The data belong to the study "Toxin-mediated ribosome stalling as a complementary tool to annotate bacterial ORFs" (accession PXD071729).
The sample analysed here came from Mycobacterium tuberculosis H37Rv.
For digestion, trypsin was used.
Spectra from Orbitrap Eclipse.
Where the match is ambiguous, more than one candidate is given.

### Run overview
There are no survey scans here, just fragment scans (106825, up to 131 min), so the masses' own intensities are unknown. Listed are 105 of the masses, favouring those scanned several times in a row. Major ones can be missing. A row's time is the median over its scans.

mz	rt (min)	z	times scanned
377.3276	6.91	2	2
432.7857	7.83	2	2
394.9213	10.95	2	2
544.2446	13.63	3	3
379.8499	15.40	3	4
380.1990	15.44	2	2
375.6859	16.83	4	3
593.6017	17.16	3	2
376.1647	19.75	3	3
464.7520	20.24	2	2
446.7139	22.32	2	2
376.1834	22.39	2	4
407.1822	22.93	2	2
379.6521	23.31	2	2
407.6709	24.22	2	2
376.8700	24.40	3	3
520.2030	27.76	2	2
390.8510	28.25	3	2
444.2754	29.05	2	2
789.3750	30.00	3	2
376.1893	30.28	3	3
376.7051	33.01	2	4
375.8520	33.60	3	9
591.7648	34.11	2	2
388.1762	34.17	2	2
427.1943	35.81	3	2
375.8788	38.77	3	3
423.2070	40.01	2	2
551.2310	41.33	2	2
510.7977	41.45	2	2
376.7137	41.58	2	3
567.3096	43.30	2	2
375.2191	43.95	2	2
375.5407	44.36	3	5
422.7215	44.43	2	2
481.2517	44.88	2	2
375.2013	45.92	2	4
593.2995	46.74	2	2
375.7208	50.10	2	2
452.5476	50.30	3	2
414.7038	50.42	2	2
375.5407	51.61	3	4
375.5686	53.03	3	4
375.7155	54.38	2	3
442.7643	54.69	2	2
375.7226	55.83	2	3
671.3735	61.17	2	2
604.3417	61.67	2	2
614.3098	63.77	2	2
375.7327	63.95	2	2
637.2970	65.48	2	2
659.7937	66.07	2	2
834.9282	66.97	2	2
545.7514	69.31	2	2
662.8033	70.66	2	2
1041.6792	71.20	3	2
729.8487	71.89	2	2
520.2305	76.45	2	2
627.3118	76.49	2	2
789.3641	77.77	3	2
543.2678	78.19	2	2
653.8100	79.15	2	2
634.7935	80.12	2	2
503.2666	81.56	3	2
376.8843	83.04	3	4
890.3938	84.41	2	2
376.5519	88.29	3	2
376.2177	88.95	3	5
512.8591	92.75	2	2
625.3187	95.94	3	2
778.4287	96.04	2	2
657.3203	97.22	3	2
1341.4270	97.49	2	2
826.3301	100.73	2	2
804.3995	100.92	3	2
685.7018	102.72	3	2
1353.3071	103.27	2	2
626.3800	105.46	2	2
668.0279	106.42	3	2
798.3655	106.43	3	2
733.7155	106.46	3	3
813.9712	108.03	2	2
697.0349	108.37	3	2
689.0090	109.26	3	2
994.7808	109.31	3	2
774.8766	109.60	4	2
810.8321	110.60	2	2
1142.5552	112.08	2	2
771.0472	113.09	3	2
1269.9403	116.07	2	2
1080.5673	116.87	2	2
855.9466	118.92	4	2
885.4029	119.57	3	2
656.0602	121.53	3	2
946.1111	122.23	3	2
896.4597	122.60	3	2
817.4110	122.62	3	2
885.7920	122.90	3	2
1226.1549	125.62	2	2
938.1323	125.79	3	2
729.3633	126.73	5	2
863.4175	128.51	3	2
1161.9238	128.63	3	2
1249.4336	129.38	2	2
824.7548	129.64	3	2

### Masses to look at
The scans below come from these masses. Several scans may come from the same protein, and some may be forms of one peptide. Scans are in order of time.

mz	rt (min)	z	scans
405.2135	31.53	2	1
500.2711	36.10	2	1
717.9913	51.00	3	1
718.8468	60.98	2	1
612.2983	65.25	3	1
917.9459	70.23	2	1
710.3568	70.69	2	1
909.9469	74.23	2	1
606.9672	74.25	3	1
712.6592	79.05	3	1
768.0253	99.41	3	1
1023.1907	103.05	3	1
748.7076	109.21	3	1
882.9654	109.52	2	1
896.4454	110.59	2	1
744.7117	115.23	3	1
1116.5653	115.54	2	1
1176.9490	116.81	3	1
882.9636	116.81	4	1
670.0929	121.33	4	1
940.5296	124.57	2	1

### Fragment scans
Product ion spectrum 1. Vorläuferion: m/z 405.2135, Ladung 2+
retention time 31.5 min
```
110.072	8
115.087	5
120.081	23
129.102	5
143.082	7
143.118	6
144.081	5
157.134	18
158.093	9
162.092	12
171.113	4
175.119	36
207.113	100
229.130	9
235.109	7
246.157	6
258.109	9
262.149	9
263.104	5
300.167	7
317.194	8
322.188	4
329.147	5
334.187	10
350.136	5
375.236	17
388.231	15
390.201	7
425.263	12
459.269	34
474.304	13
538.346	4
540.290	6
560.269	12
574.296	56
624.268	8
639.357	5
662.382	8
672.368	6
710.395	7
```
Ion assignments: 175.119: y1 +R; 262.149: y2 +S; 375.236: y3 +L; 474.304: y4 +V; 662.382: y6 +ST; 158.093: y1-NH3
Ranking: {"M(+15.99)STVLSR": "99%"}
Further peaks fit a co-eluting peptide: SFDAAAAR/2 at m/z 404.70, with 235.109: b2; 246.157: y2; 317.194: y3; 350.136: b3; 388.231: y4; 459.269: y5; 574.296: y6

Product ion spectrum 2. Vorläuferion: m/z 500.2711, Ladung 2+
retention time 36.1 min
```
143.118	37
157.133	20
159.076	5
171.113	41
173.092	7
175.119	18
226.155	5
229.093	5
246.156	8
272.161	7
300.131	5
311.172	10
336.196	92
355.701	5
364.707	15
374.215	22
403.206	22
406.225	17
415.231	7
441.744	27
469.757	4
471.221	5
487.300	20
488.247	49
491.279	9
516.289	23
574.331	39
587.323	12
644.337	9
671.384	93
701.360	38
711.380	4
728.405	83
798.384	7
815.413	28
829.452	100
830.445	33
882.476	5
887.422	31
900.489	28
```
Ion assignments: 175.119: y1 +R; 403.206: y4 +GGN; 516.289: y5 +L; 587.323: y6 +A; 815.413: y8 +NN; 711.380: b8; 798.384: y8-NH3; 157.133: a2
Ranking: {"AINNALGGNR": "98%"}

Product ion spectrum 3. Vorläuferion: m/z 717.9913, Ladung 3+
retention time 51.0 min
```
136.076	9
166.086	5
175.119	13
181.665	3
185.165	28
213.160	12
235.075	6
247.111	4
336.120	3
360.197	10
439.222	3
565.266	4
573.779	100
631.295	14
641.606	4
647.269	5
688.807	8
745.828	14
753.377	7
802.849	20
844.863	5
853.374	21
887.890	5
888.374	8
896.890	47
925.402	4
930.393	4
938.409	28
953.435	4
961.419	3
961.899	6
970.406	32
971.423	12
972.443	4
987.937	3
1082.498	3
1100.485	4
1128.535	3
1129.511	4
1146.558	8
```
Ion assignments: 175.119: y1 +R; 1146.558: y10; 573.779: y10^2; 631.295: y11^2 +D; 688.807: y12^2 +D; 745.828: y13^2 +N; 802.849: y14^2 +N; 853.374: y15^2 +T; 896.890: y16^2 +S; 970.406: y17^2 +M(+15.99); 213.160: b2 +IV; 360.197: b3 +M(+15.99); 1128.535: y10-H2O; 565.266: y10-NH3^2; 844.863: y15-NH3^2; 887.890: y16-H2O^2; 888.374: y16-NH3^2; 938.409: y17-CH4SO^2; 961.899: y17-NH3^2; 185.165: a2; 235.075: internal M(+15.99)S; 247.111: internal VM(+15.99)
Ranking: {"IVM(+15.99)STNNDDPAGAC(+57.02)RPFDR": "99%"}

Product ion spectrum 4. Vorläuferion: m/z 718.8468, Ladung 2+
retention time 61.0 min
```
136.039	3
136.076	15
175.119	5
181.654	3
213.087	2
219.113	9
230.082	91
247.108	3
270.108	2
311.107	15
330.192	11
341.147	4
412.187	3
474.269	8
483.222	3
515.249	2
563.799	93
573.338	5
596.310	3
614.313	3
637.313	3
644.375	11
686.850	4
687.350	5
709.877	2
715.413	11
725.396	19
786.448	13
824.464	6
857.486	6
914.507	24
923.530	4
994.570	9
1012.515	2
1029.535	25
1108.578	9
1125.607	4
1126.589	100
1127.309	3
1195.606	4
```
Ion assignments: 175.119: y1 +R; 474.269: y4 +GLE; 573.338: y5 +V; 644.375: y6 +A; 715.413: y7 +A; 786.448: y8 +A; 857.486: y9 +A; 914.507: y10 +G; 1029.535: y11 +N(+0.98); 1126.589: y12 +P; 563.799: y12^2; 637.313: y13^2 +M(+15.99); 311.107: b2 +YM(+15.99); 1012.515: y11-NH3; 1108.578: y12-H2O; 247.108: b2-CH4SO; 686.850: precursor-CH4SO^2; 213.087: internal PN(+0.98); 270.108: internal PN(+0.98)G; 341.147: internal PN(+0.98)GA; 412.187: internal PN(+0.98)GAA; 483.222: internal PN(+0.98)GAAA; 136.076: Y immonium; 687.350: precursor-CH4SO^2 M+1
Ranking: {"YM(+15.99)PN(+0.98)GAAAAVGLER": "99%"}

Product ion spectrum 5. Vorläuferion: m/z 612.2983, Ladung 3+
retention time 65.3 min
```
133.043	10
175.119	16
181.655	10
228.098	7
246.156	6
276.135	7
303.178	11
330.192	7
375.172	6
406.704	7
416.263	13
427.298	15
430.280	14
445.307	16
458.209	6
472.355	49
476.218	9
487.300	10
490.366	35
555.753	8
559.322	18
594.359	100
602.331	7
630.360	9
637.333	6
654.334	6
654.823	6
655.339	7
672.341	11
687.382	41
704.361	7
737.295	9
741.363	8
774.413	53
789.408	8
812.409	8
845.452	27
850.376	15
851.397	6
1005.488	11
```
Ion assignments: 175.119: y1 +R; 246.156: y2 +A; 430.280: y4 +AI; 559.322: y5 +E; 630.360: y6 +A; 687.382: y7 +G; 774.413: y8 +S; 845.452: y9 +A; 1005.488: y10 +C(+57.02); 375.172: b4; 476.218: b5 +T; 672.341: b7 +PV; 458.209: b5-H2O; 654.334: b7-H2O; 741.363: b8-H2O; 133.043: C(cam) immonium
Ranking: {"AGVM(+15.99)TPVSAC(+57.02)ASGAEAIAR": "99%"}

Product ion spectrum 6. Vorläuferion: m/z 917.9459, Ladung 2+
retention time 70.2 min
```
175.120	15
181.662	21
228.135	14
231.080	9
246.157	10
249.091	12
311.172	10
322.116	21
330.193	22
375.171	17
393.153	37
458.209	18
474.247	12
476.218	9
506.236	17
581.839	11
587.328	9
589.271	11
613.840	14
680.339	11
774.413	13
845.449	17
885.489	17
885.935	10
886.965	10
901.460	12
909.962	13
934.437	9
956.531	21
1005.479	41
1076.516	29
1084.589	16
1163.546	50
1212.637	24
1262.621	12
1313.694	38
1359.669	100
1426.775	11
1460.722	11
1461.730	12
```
Same neutral mass as scan 5, in a different charge state, but 5 min later. Shared peaks include scan 5's b4, b5, y1, y2, y8, y9 and y10.
Ion assignments: 175.120: y1 +R; 246.157: y2 +A; 774.413: y8; 845.449: y9 +A; 1005.479: y10 +C(+57.02); 1076.516: y11 +A; 1163.546: y12 +S; 1262.621: y13 +V; 1359.669: y14 +P; 680.339: y14^2; 1460.722: y15 +T; 228.135: b3 +AGV; 375.171: b4 +M(+15.99); 476.218: b5 +T; 311.172: b4-CH4SO; 458.209: b5-H2O; 231.080: internal M(+15.99)T-H2O; 249.091: internal M(+15.99)T; 1461.730: y15 M+1
Ranking: {"AGVM(+15.99)TPVSAC(+57.02)ASGAEAIAR": "99%"}

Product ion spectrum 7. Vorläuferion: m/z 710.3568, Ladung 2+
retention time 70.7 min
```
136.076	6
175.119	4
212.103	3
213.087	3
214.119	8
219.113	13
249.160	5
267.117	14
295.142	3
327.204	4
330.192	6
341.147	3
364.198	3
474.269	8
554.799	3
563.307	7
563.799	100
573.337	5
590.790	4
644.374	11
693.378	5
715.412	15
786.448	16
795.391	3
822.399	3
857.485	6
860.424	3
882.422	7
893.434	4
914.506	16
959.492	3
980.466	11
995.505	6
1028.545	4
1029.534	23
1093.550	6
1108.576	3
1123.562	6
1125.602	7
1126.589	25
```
Relative to scan 4, the neutral mass is about 16.98 Da lighter. The peaks in common include that scan's y1, y4, y5, y6, y7, y8, y9 and y10.
Ion assignments: 175.119: y1 +R; 474.269: y4 +GLE; 573.337: y5 +V; 644.374: y6 +A; 715.412: y7 +A; 786.448: y8 +A; 857.485: y9 +A; 914.506: y10 +G; 1028.545: y11 +N; 1125.602: y12 +P; 563.307: y12^2; 1108.576: y12-NH3; 267.117: a2; 136.076: Y immonium
Ranking: {"YMPNGAAAAVGLER": "99%"}
Further peaks fit a co-eluting peptide: VNILSASVTTSGDR/2 at m/z 710.38, with 214.119: b2; 327.204: b3; 822.399: y8; 893.434: y9; 980.466: y10; 1093.550: y11

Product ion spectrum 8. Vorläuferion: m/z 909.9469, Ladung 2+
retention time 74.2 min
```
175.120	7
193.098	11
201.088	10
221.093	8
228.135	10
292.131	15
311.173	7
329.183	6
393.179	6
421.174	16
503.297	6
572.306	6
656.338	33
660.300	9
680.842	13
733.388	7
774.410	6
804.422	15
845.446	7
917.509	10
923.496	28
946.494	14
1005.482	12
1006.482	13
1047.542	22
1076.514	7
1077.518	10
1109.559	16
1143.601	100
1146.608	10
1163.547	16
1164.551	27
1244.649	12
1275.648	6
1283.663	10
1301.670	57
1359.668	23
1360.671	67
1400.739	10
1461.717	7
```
Compared with scan 5, the neutral mass is about 15.99 Da lighter. The peaks in common include that scan's y1, y8, y9 and y10. Moved by the same mass: scan 5's b7 to 656.338.
Ion assignments: 175.120: y1 +R; 774.410: y8; 845.446: y9 +A; 1005.482: y10 +C(+57.02); 1076.514: y11 +A; 1163.547: y12 +S; 1359.668: y14 +PV; 228.135: b3 +AGV; 656.338: b7; 1006.482: y10 M+1
Ranking: {"AGVMTPVSAC(+57.02)ASGAEAIAR": "85%"}

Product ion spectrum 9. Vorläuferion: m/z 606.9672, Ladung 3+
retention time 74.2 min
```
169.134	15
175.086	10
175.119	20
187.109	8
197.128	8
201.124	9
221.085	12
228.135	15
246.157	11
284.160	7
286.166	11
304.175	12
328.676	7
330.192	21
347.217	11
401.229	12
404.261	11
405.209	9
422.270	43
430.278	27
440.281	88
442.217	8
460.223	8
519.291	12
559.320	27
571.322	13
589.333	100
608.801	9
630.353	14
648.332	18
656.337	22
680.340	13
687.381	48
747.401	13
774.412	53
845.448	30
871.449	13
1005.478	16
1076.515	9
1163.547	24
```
Same neutral mass as scan 8, in a different charge state and at about the same time. Shared peaks include scan 8's b3, b7, y1, y8, y9, y10, y11 and y12.
Ion assignments: 175.119: y1 +R; 246.157: y2 +A; 430.278: y4 +AI; 559.320: y5 +E; 630.353: y6 +A; 687.381: y7 +G; 774.412: y8 +S; 845.448: y9 +A; 1005.478: y10 +C(+57.02); 1076.515: y11 +A; 1163.547: y12 +S; 680.340: y14^2 +PV; 228.135: b3 +AGV; 460.223: b5 +MT; 656.337: b7 +PV; 442.217: b5-H2O; 169.134: internal PV-CO; 187.109: internal VS; 197.128: internal PV; 284.160: internal PVS
Ranking: {"AGVMTPVSAC(+57.02)ASGAEAIAR": "99%"}

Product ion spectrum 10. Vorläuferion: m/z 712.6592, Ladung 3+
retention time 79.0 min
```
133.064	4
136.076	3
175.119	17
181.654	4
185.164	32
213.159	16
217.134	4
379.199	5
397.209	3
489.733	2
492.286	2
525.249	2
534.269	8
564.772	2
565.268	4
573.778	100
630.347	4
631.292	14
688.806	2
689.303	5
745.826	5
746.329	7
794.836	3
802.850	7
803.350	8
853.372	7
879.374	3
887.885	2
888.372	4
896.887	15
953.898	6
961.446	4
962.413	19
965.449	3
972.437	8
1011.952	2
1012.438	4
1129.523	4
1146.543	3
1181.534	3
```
Compared with scan 3, this peptide measures about 16.00 Da lighter. Shared peaks include that scan's y10, y10^2, y11^2, y12^2, y13^2, y14^2, y15^2 and y16^2. Shifted by that mass, divided by the ion's charge: scan 3's y17^2 to 962.413.
Ion assignments: 175.119: y1 +R; 534.269: y4 +PFD; 489.733: y8^2; 525.249: y9^2 +A; 1146.543: y10 +P; 573.778: y10^2; 631.292: y11^2 +D; 688.806: y12^2 +D; 745.826: y13^2 +N; 802.850: y14^2 +N; 853.372: y15^2 +T; 896.887: y16^2 +S; 962.413: y17^2 +M; 1011.952: y18^2 +V; 213.159: b2 +IV; 961.446: y8-NH3; 1129.523: y10-NH3; 564.772: y10-H2O^2; 565.268: y10-NH3^2; 887.885: y16-H2O^2; 888.372: y16-NH3^2; 953.898: y17-NH3^2; 972.437: b18-H2O^2; 185.164: a2; 746.329: y13^2 M+1; 803.350: y14^2 M+1
Ranking: {"IVMSTNNDDPAGAC(+57.02)RPFDR": "99%"}

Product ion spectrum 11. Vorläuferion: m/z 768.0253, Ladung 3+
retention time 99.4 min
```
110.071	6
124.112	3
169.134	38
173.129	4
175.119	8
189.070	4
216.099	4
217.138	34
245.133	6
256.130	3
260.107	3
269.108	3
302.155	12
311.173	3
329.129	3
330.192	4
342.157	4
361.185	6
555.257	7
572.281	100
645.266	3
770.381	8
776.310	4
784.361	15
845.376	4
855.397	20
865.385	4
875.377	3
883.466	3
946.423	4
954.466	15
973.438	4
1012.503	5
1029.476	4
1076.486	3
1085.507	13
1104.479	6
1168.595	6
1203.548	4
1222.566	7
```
Ion assignments: 175.119: y1 +R; 361.185: y3 +GE; 572.281: y5 +PN; 784.361: y7 +PD; 855.397: y8 +A; 954.466: y9 +V; 1085.507: y10 +M; 1222.566: y11 +H; 865.385: y16^2; 1029.476: y20^2; 245.133: b2 +IM; 302.155: b3 +G; 555.257: y5-NH3; 217.138: a2; 189.070: internal MG; 216.099: internal GAS; 260.107: internal MGA; 269.108: internal HM; 342.157: internal GFH; 110.071: H immonium
Ranking: {"IMGASITSDGFHMVAPDPNGER": "99%"}

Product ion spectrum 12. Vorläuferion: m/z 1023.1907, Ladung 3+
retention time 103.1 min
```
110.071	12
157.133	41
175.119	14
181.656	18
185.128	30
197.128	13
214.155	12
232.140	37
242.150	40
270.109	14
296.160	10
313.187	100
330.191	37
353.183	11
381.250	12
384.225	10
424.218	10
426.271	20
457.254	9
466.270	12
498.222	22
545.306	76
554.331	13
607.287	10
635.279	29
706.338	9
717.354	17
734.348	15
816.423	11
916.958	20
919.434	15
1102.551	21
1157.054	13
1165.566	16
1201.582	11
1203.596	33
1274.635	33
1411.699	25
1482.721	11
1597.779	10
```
Ion assignments: 175.119: y1 +R; 232.140: y2 +G; 545.306: y5 +LAE; 717.354: y7 +GD; 816.423: y8 +V; 1102.551: y11 +GTQ; 1203.596: y12 +T; 1274.635: y13 +A; 1411.699: y14 +H; 1482.721: y15 +A; 916.958: y18^2 +HVN; 1165.566: y23^2; 185.128: b2 +AI; 313.187: b3 +Q; 426.271: b4 +L; 554.331: b6 +AG; 1157.054: y23-NH3^2; 296.160: b3-NH3; 157.133: a2; 214.155: internal IQ-CO; 242.150: internal IQ; 270.109: internal PGD; 498.222: internal PGDID; 635.279: internal PGDIDH; 110.071: H immonium
Ranking: {"AIQLAGLAPGDIDHVNAHATGTQVGDLAEGR": "99%"}

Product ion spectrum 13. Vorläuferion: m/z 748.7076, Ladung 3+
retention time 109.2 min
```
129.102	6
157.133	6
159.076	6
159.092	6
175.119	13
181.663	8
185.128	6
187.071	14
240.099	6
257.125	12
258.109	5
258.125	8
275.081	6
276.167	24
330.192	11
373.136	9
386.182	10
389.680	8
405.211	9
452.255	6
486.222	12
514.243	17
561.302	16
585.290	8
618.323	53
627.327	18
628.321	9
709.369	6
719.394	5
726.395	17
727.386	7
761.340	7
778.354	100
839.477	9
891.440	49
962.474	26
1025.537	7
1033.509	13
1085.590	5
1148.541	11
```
Ion assignments: 175.119: y1 +R; 276.167: y2 +T; 405.211: y3 +E; 561.302: y5 +GV; 618.323: y6 +G; 778.354: y7 +C(+57.02); 389.680: y7^2; 891.440: y8 +I; 962.474: y9 +A; 1033.509: y10 +A; 1148.541: y11 +D; 258.125: b2 +AW; 386.182: b3 +Q; 514.243: b4 +Q; 627.327: b5 +I; 726.395: b6 +V; 839.477: b7 +L; 1025.537: b9 +GE; 709.369: b6-NH3; 157.133: internal AI-CO; 159.076: internal GE-CO; 185.128: internal AI; 187.071: internal GE; 240.099: internal GEA-H2O; 257.125: internal QQ; 258.109: internal GEA; 275.081: internal C(+57.02)GG; 373.136: internal GEAD; 159.092: W immonium
Ranking: {"AWQQIVLGEADAAIC(+57.02)GGVETR": "99%"}

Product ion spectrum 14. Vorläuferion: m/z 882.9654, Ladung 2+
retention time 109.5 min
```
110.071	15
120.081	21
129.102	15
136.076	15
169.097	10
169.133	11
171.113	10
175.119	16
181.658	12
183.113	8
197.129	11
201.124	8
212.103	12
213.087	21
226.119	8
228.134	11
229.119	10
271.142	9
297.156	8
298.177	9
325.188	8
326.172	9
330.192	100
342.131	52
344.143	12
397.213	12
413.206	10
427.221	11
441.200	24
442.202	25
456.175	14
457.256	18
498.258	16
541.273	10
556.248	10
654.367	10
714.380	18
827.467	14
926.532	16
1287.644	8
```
Ion assignments: 175.119: y1 +R; 654.367: y5; 1287.644: y10; 171.113: b2 +IG; 228.134: b3 +G; 110.071: H immonium; 120.081: F immonium
Ranking: {"IGGHLLEEFDHQLTR": "40%"}

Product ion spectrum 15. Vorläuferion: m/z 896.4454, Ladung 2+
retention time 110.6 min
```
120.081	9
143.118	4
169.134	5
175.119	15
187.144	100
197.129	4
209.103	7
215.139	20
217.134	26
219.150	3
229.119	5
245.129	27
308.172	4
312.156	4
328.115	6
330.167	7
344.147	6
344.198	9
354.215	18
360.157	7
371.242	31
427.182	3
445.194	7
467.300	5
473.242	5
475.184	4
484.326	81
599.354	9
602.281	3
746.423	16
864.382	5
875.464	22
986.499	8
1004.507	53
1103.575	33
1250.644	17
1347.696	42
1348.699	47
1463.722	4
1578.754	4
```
Ion assignments: 175.119: y1 +R; 371.242: y3 +PV; 484.326: y4 +L; 599.354: y5 +D; 746.423: y6 +F; 875.464: y7 +E; 1004.507: y8 +E; 1103.575: y9 +V; 1250.644: y10 +F; 1347.696: y11 +P; 215.139: b2 +TL; 330.167: b3 +D; 445.194: b4 +D; 354.215: y3-NH3; 467.300: y4-NH3; 986.499: y8-H2O; 197.129: b2-H2O; 312.156: b3-H2O; 427.182: b4-H2O; 187.144: a2; 217.134: internal PF-CO; 229.119: internal LD; 245.129: internal PF; 328.115: internal DDP; 344.147: internal LDD; 344.198: internal PFV; 360.157: internal DPF; 473.242: internal PFVE; 475.184: internal DDPF; 602.281: internal PFVEE; 120.081: F immonium; 1348.699: y11 M+1
Ranking: {"TLDDPFVEEFDLPVR": "99%"}

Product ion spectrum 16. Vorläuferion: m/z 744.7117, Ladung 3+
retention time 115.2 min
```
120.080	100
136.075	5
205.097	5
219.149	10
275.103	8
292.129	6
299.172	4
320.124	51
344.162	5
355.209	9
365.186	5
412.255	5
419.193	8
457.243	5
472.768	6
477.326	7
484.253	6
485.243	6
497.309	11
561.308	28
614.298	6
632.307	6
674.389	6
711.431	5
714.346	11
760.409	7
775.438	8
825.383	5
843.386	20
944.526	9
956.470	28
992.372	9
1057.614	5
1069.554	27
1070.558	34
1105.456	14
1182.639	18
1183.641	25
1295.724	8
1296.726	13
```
Ion assignments: 355.209: y3 +HAK; 484.253: y4 +E; 714.346: y6 +TE; 843.386: y7 +E; 956.470: y8 +I; 1069.554: y9 +L; 1182.639: y10 +L; 1295.724: y11 +L; 320.124: b3 +DGF; 419.193: b4 +V; 825.383: y7-H2O; 292.129: a3; 205.097: internal GF; 299.172: internal GGAL; 120.080: F immonium; 1070.558: y9 M+1; 1183.641: y10 M+1
Ranking: {"DGFVFGEGGALLLIETEEHAK": "99%"}
Further peaks fit a co-eluting peptide: MSDPDM(+15.99)IEGIIAAVTIPVM(+15.99)AK/3 at m/z 745.38, with 365.186: y3; 561.308: y5; 674.389: y6; 775.438: y7; 992.372: b9; 1105.456: b10

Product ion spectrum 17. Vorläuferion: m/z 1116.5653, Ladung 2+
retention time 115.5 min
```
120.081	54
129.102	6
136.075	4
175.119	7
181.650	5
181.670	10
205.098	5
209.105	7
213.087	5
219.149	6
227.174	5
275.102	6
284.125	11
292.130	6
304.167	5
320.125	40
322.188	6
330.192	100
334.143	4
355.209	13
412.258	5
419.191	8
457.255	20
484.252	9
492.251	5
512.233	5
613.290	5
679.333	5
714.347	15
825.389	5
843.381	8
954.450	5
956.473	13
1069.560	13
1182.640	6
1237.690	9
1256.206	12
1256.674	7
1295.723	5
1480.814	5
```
The same neutral mass as scan 16, at another charge and at about the same time. The peaks in common include scan 16's y3, y4, y6, y7, y8, y9, y10 and y11.
Ion assignments: 355.209: y3 +HAK; 484.252: y4 +E; 613.290: y5 +E; 714.347: y6 +T; 843.381: y7 +E; 956.473: y8 +I; 1069.560: y9 +L; 1182.640: y10 +L; 1295.723: y11 +L; 1480.814: y14 +GGA; 320.125: b3 +DGF; 419.191: b4 +V; 129.102: y1-H2O; 825.389: y7-H2O; 292.130: a3; 205.098: internal GF; 209.105: internal HA; 227.174: internal LL; 304.167: internal GFV; 334.143: internal FGE; 120.081: F immonium
Ranking: {"DGFVFGEGGALLLIETEEHAK": "99%"}

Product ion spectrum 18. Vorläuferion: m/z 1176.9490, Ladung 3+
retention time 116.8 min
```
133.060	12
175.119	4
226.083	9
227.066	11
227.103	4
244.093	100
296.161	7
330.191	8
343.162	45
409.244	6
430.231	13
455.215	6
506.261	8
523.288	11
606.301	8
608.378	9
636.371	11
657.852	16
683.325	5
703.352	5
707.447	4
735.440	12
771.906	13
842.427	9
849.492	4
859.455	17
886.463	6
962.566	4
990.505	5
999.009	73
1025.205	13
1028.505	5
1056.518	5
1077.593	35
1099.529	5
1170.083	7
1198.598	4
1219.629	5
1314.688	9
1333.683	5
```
Ion assignments: 175.119: y1 +R; 606.301: y5; 859.455: y7 +PR; 430.231: y7^2; 1314.688: y12; 657.852: y12^2; 771.906: y14^2 +LD; 999.009: y18^2; 1056.518: y19^2 +D; 1170.083: y21^2 +NL; 1219.629: y22^2 +V; 244.093: b2 +DQ; 343.162: b3 +V; 842.427: y7-NH3; 1099.529: y10-NH3; 1198.598: y11-NH3; 990.505: y18-NH3^2; 226.083: b2-H2O; 227.066: b2-NH3; 227.103: internal PE; 296.161: internal PPT; 409.244: internal IPPT; 455.215: internal LDPE; 523.288: internal PPTLN; 636.371: internal PPTLNL; 683.325: internal PEIDLD
Ranking: {"DQVIPPTLNLVNLDPEIDLDVVAGEPRPGNYR": "90%"}

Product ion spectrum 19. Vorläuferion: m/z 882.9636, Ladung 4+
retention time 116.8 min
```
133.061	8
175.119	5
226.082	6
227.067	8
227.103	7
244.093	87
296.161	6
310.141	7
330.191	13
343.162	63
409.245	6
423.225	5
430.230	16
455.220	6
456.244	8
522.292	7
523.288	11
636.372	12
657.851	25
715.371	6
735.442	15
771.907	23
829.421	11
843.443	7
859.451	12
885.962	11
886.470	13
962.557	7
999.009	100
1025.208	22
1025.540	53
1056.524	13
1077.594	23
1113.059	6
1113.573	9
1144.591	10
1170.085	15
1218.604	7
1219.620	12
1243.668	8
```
The same neutral mass as scan 18, at another charge and at about the same time. Recurring here: scan 18's y7, y7^2, y12^2, y14^2, y18^2, y19^2, y21^2 and y22^2.
Ion assignments: 175.119: y1 +R; 859.451: y7; 430.230: y7^2; 657.851: y12^2; 771.907: y14^2 +LD; 829.421: y15^2 +D; 885.962: y16^2 +I; 999.009: y18^2 +PE; 1056.524: y19^2 +D; 1113.059: y20^2 +L; 1170.085: y21^2 +N; 1219.620: y22^2 +V; 1025.208: y28^3; 244.093: b2 +DQ; 343.162: b3 +V; 456.244: b4 +I; 226.082: b2-H2O; 227.067: b2-NH3; 227.103: internal PE; 296.161: internal PPT; 409.245: internal IPPT; 523.288: internal PPTLN; 636.372: internal PPTLNL; 886.470: y16^2 M+1; 1025.540: y28^3 M+1
Ranking: {"DQVIPPTLNLVNLDPEIDLDVVAGEPRPGNYR": "90%"}

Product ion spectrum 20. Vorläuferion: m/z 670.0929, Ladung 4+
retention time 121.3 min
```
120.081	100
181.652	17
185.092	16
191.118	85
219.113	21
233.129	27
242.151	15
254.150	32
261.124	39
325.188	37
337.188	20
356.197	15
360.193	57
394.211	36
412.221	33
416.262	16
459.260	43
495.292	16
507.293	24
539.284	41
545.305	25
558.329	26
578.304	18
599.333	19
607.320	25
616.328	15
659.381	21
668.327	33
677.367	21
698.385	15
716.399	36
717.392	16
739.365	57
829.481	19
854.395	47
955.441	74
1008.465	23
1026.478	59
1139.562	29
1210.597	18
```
Ion assignments: 337.188: y2 +W(+3.99)K; 539.284: y4 +TT; 668.327: y5 +E; 739.365: y6 +A; 854.395: y7 +D; 955.441: y8 +T; 1026.478: y9 +A; 1139.562: y10 +L; 1210.597: y11 +A; 219.113: b2 +AF; 578.304: b5 +PYV; 677.367: b6 +V; 1008.465: y9-H2O; 191.118: a2; 233.129: internal PY-CO; 242.151: internal GIA; 261.124: internal PY; 360.193: internal PYV; 459.260: internal PYVV; 558.329: internal PYVVV; 659.381: internal PYVVVT; 120.081: F immonium
Ranking: {"AFPYVVVTGIAM(+15.99)TTALATDAETTW(+3.99)K": "90%"}

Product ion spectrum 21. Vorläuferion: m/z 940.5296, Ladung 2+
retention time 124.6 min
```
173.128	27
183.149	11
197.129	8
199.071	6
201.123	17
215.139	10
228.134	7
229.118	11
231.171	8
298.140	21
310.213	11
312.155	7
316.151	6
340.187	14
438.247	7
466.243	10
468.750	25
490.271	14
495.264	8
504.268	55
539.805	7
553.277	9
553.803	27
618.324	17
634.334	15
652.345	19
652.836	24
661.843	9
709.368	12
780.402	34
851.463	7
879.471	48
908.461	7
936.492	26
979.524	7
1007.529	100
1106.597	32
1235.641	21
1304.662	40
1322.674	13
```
Ion assignments: 231.171: y2 +VL; 466.243: b5; 553.277: b6 +S; 652.345: b7 +V; 709.368: b8 +G; 780.402: b9 +A; 879.471: b10 +V; 936.492: b11 +G; 468.750: b11^2; 1007.529: b12 +A; 504.268: b12^2; 1106.597: b13 +V; 553.803: b13^2; 1235.641: b14 +E; 618.324: b14^2; 1322.674: b15 +S; 661.843: b15^2; 634.334: b7-H2O; 495.264: b12-H2O^2; 1304.662: b15-H2O; 652.836: b15-H2O^2; 438.247: a5; 173.128: internal SI-CO; 197.129: internal LT-H2O; 201.123: internal SI; 215.139: internal LT; 228.134: internal VGA; 229.118: internal VE; 298.140: internal VES-H2O; 316.151: internal VES
Ranking: {"SALGHSVGAVGAVESILTVL": "99%"}

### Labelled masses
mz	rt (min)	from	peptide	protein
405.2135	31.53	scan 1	M(+15.99)STVLSR	kasB
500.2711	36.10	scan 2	AINNALGGNR	kasB
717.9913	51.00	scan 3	IVM(+15.99)STNNDDPAGAC(+57.02)RPFDR	kasB
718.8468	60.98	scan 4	YM(+15.99)PN(+0.98)GAAAAVGLER	kasB
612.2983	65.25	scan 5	AGVM(+15.99)TPVSAC(+57.02)ASGAEAIAR	kasB
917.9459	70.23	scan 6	AGVM(+15.99)TPVSAC(+57.02)ASGAEAIAR	kasB
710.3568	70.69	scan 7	YMPNGAAAAVGLER	kasB
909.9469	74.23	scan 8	AGVMTPVSAC(+57.02)ASGAEAIAR	kasB
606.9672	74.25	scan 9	AGVMTPVSAC(+57.02)ASGAEAIAR	kasB
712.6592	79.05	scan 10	IVMSTNNDDPAGAC(+57.02)RPFDR	kasB
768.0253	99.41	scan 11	IMGASITSDGFHMVAPDPNGER	kasB
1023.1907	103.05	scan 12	AIQLAGLAPGDIDHVNAHATGTQVGDLAEGR	kasB
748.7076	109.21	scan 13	AWQQIVLGEADAAIC(+57.02)GGVETR	kasB
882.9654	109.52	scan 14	IGGHLLEEFDHQLTR (only a guess)	kasB, if the peptide is right
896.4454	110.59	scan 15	TLDDPFVEEFDLPVR	kasB
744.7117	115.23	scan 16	DGFVFGEGGALLLIETEEHAK	kasB
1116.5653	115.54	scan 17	DGFVFGEGGALLLIETEEHAK	kasB
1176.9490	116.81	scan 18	DQVIPPTLNLVNLDPEIDLDVVAGEPRPGNYR	kasB
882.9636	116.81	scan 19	DQVIPPTLNLVNLDPEIDLDVVAGEPRPGNYR	kasB
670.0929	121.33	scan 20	AFPYVVVTGIAM(+15.99)TTALATDAETTW(+3.99)K	kasB
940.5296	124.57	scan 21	SALGHSVGAVGAVESILTVL	kasB

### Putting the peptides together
- Scans 1, 2, 3, 4, 5, 6, 7, 8, 9, 10, 11, 12, 13, 15, 16, 17, 18, 19, 20 and 21: 13 peptides of 3-oxoacyl-[acyl-carrier-protein] synthase 2 (kasB, P9WQD7). These scans cover residues 9-33, 44-58, 85-91, 144-157, 161-200, 214-232, 235-255, 265-286, 294-334, 342-361 and 365-396 of its 417 residues. Scan 14 may belong here too.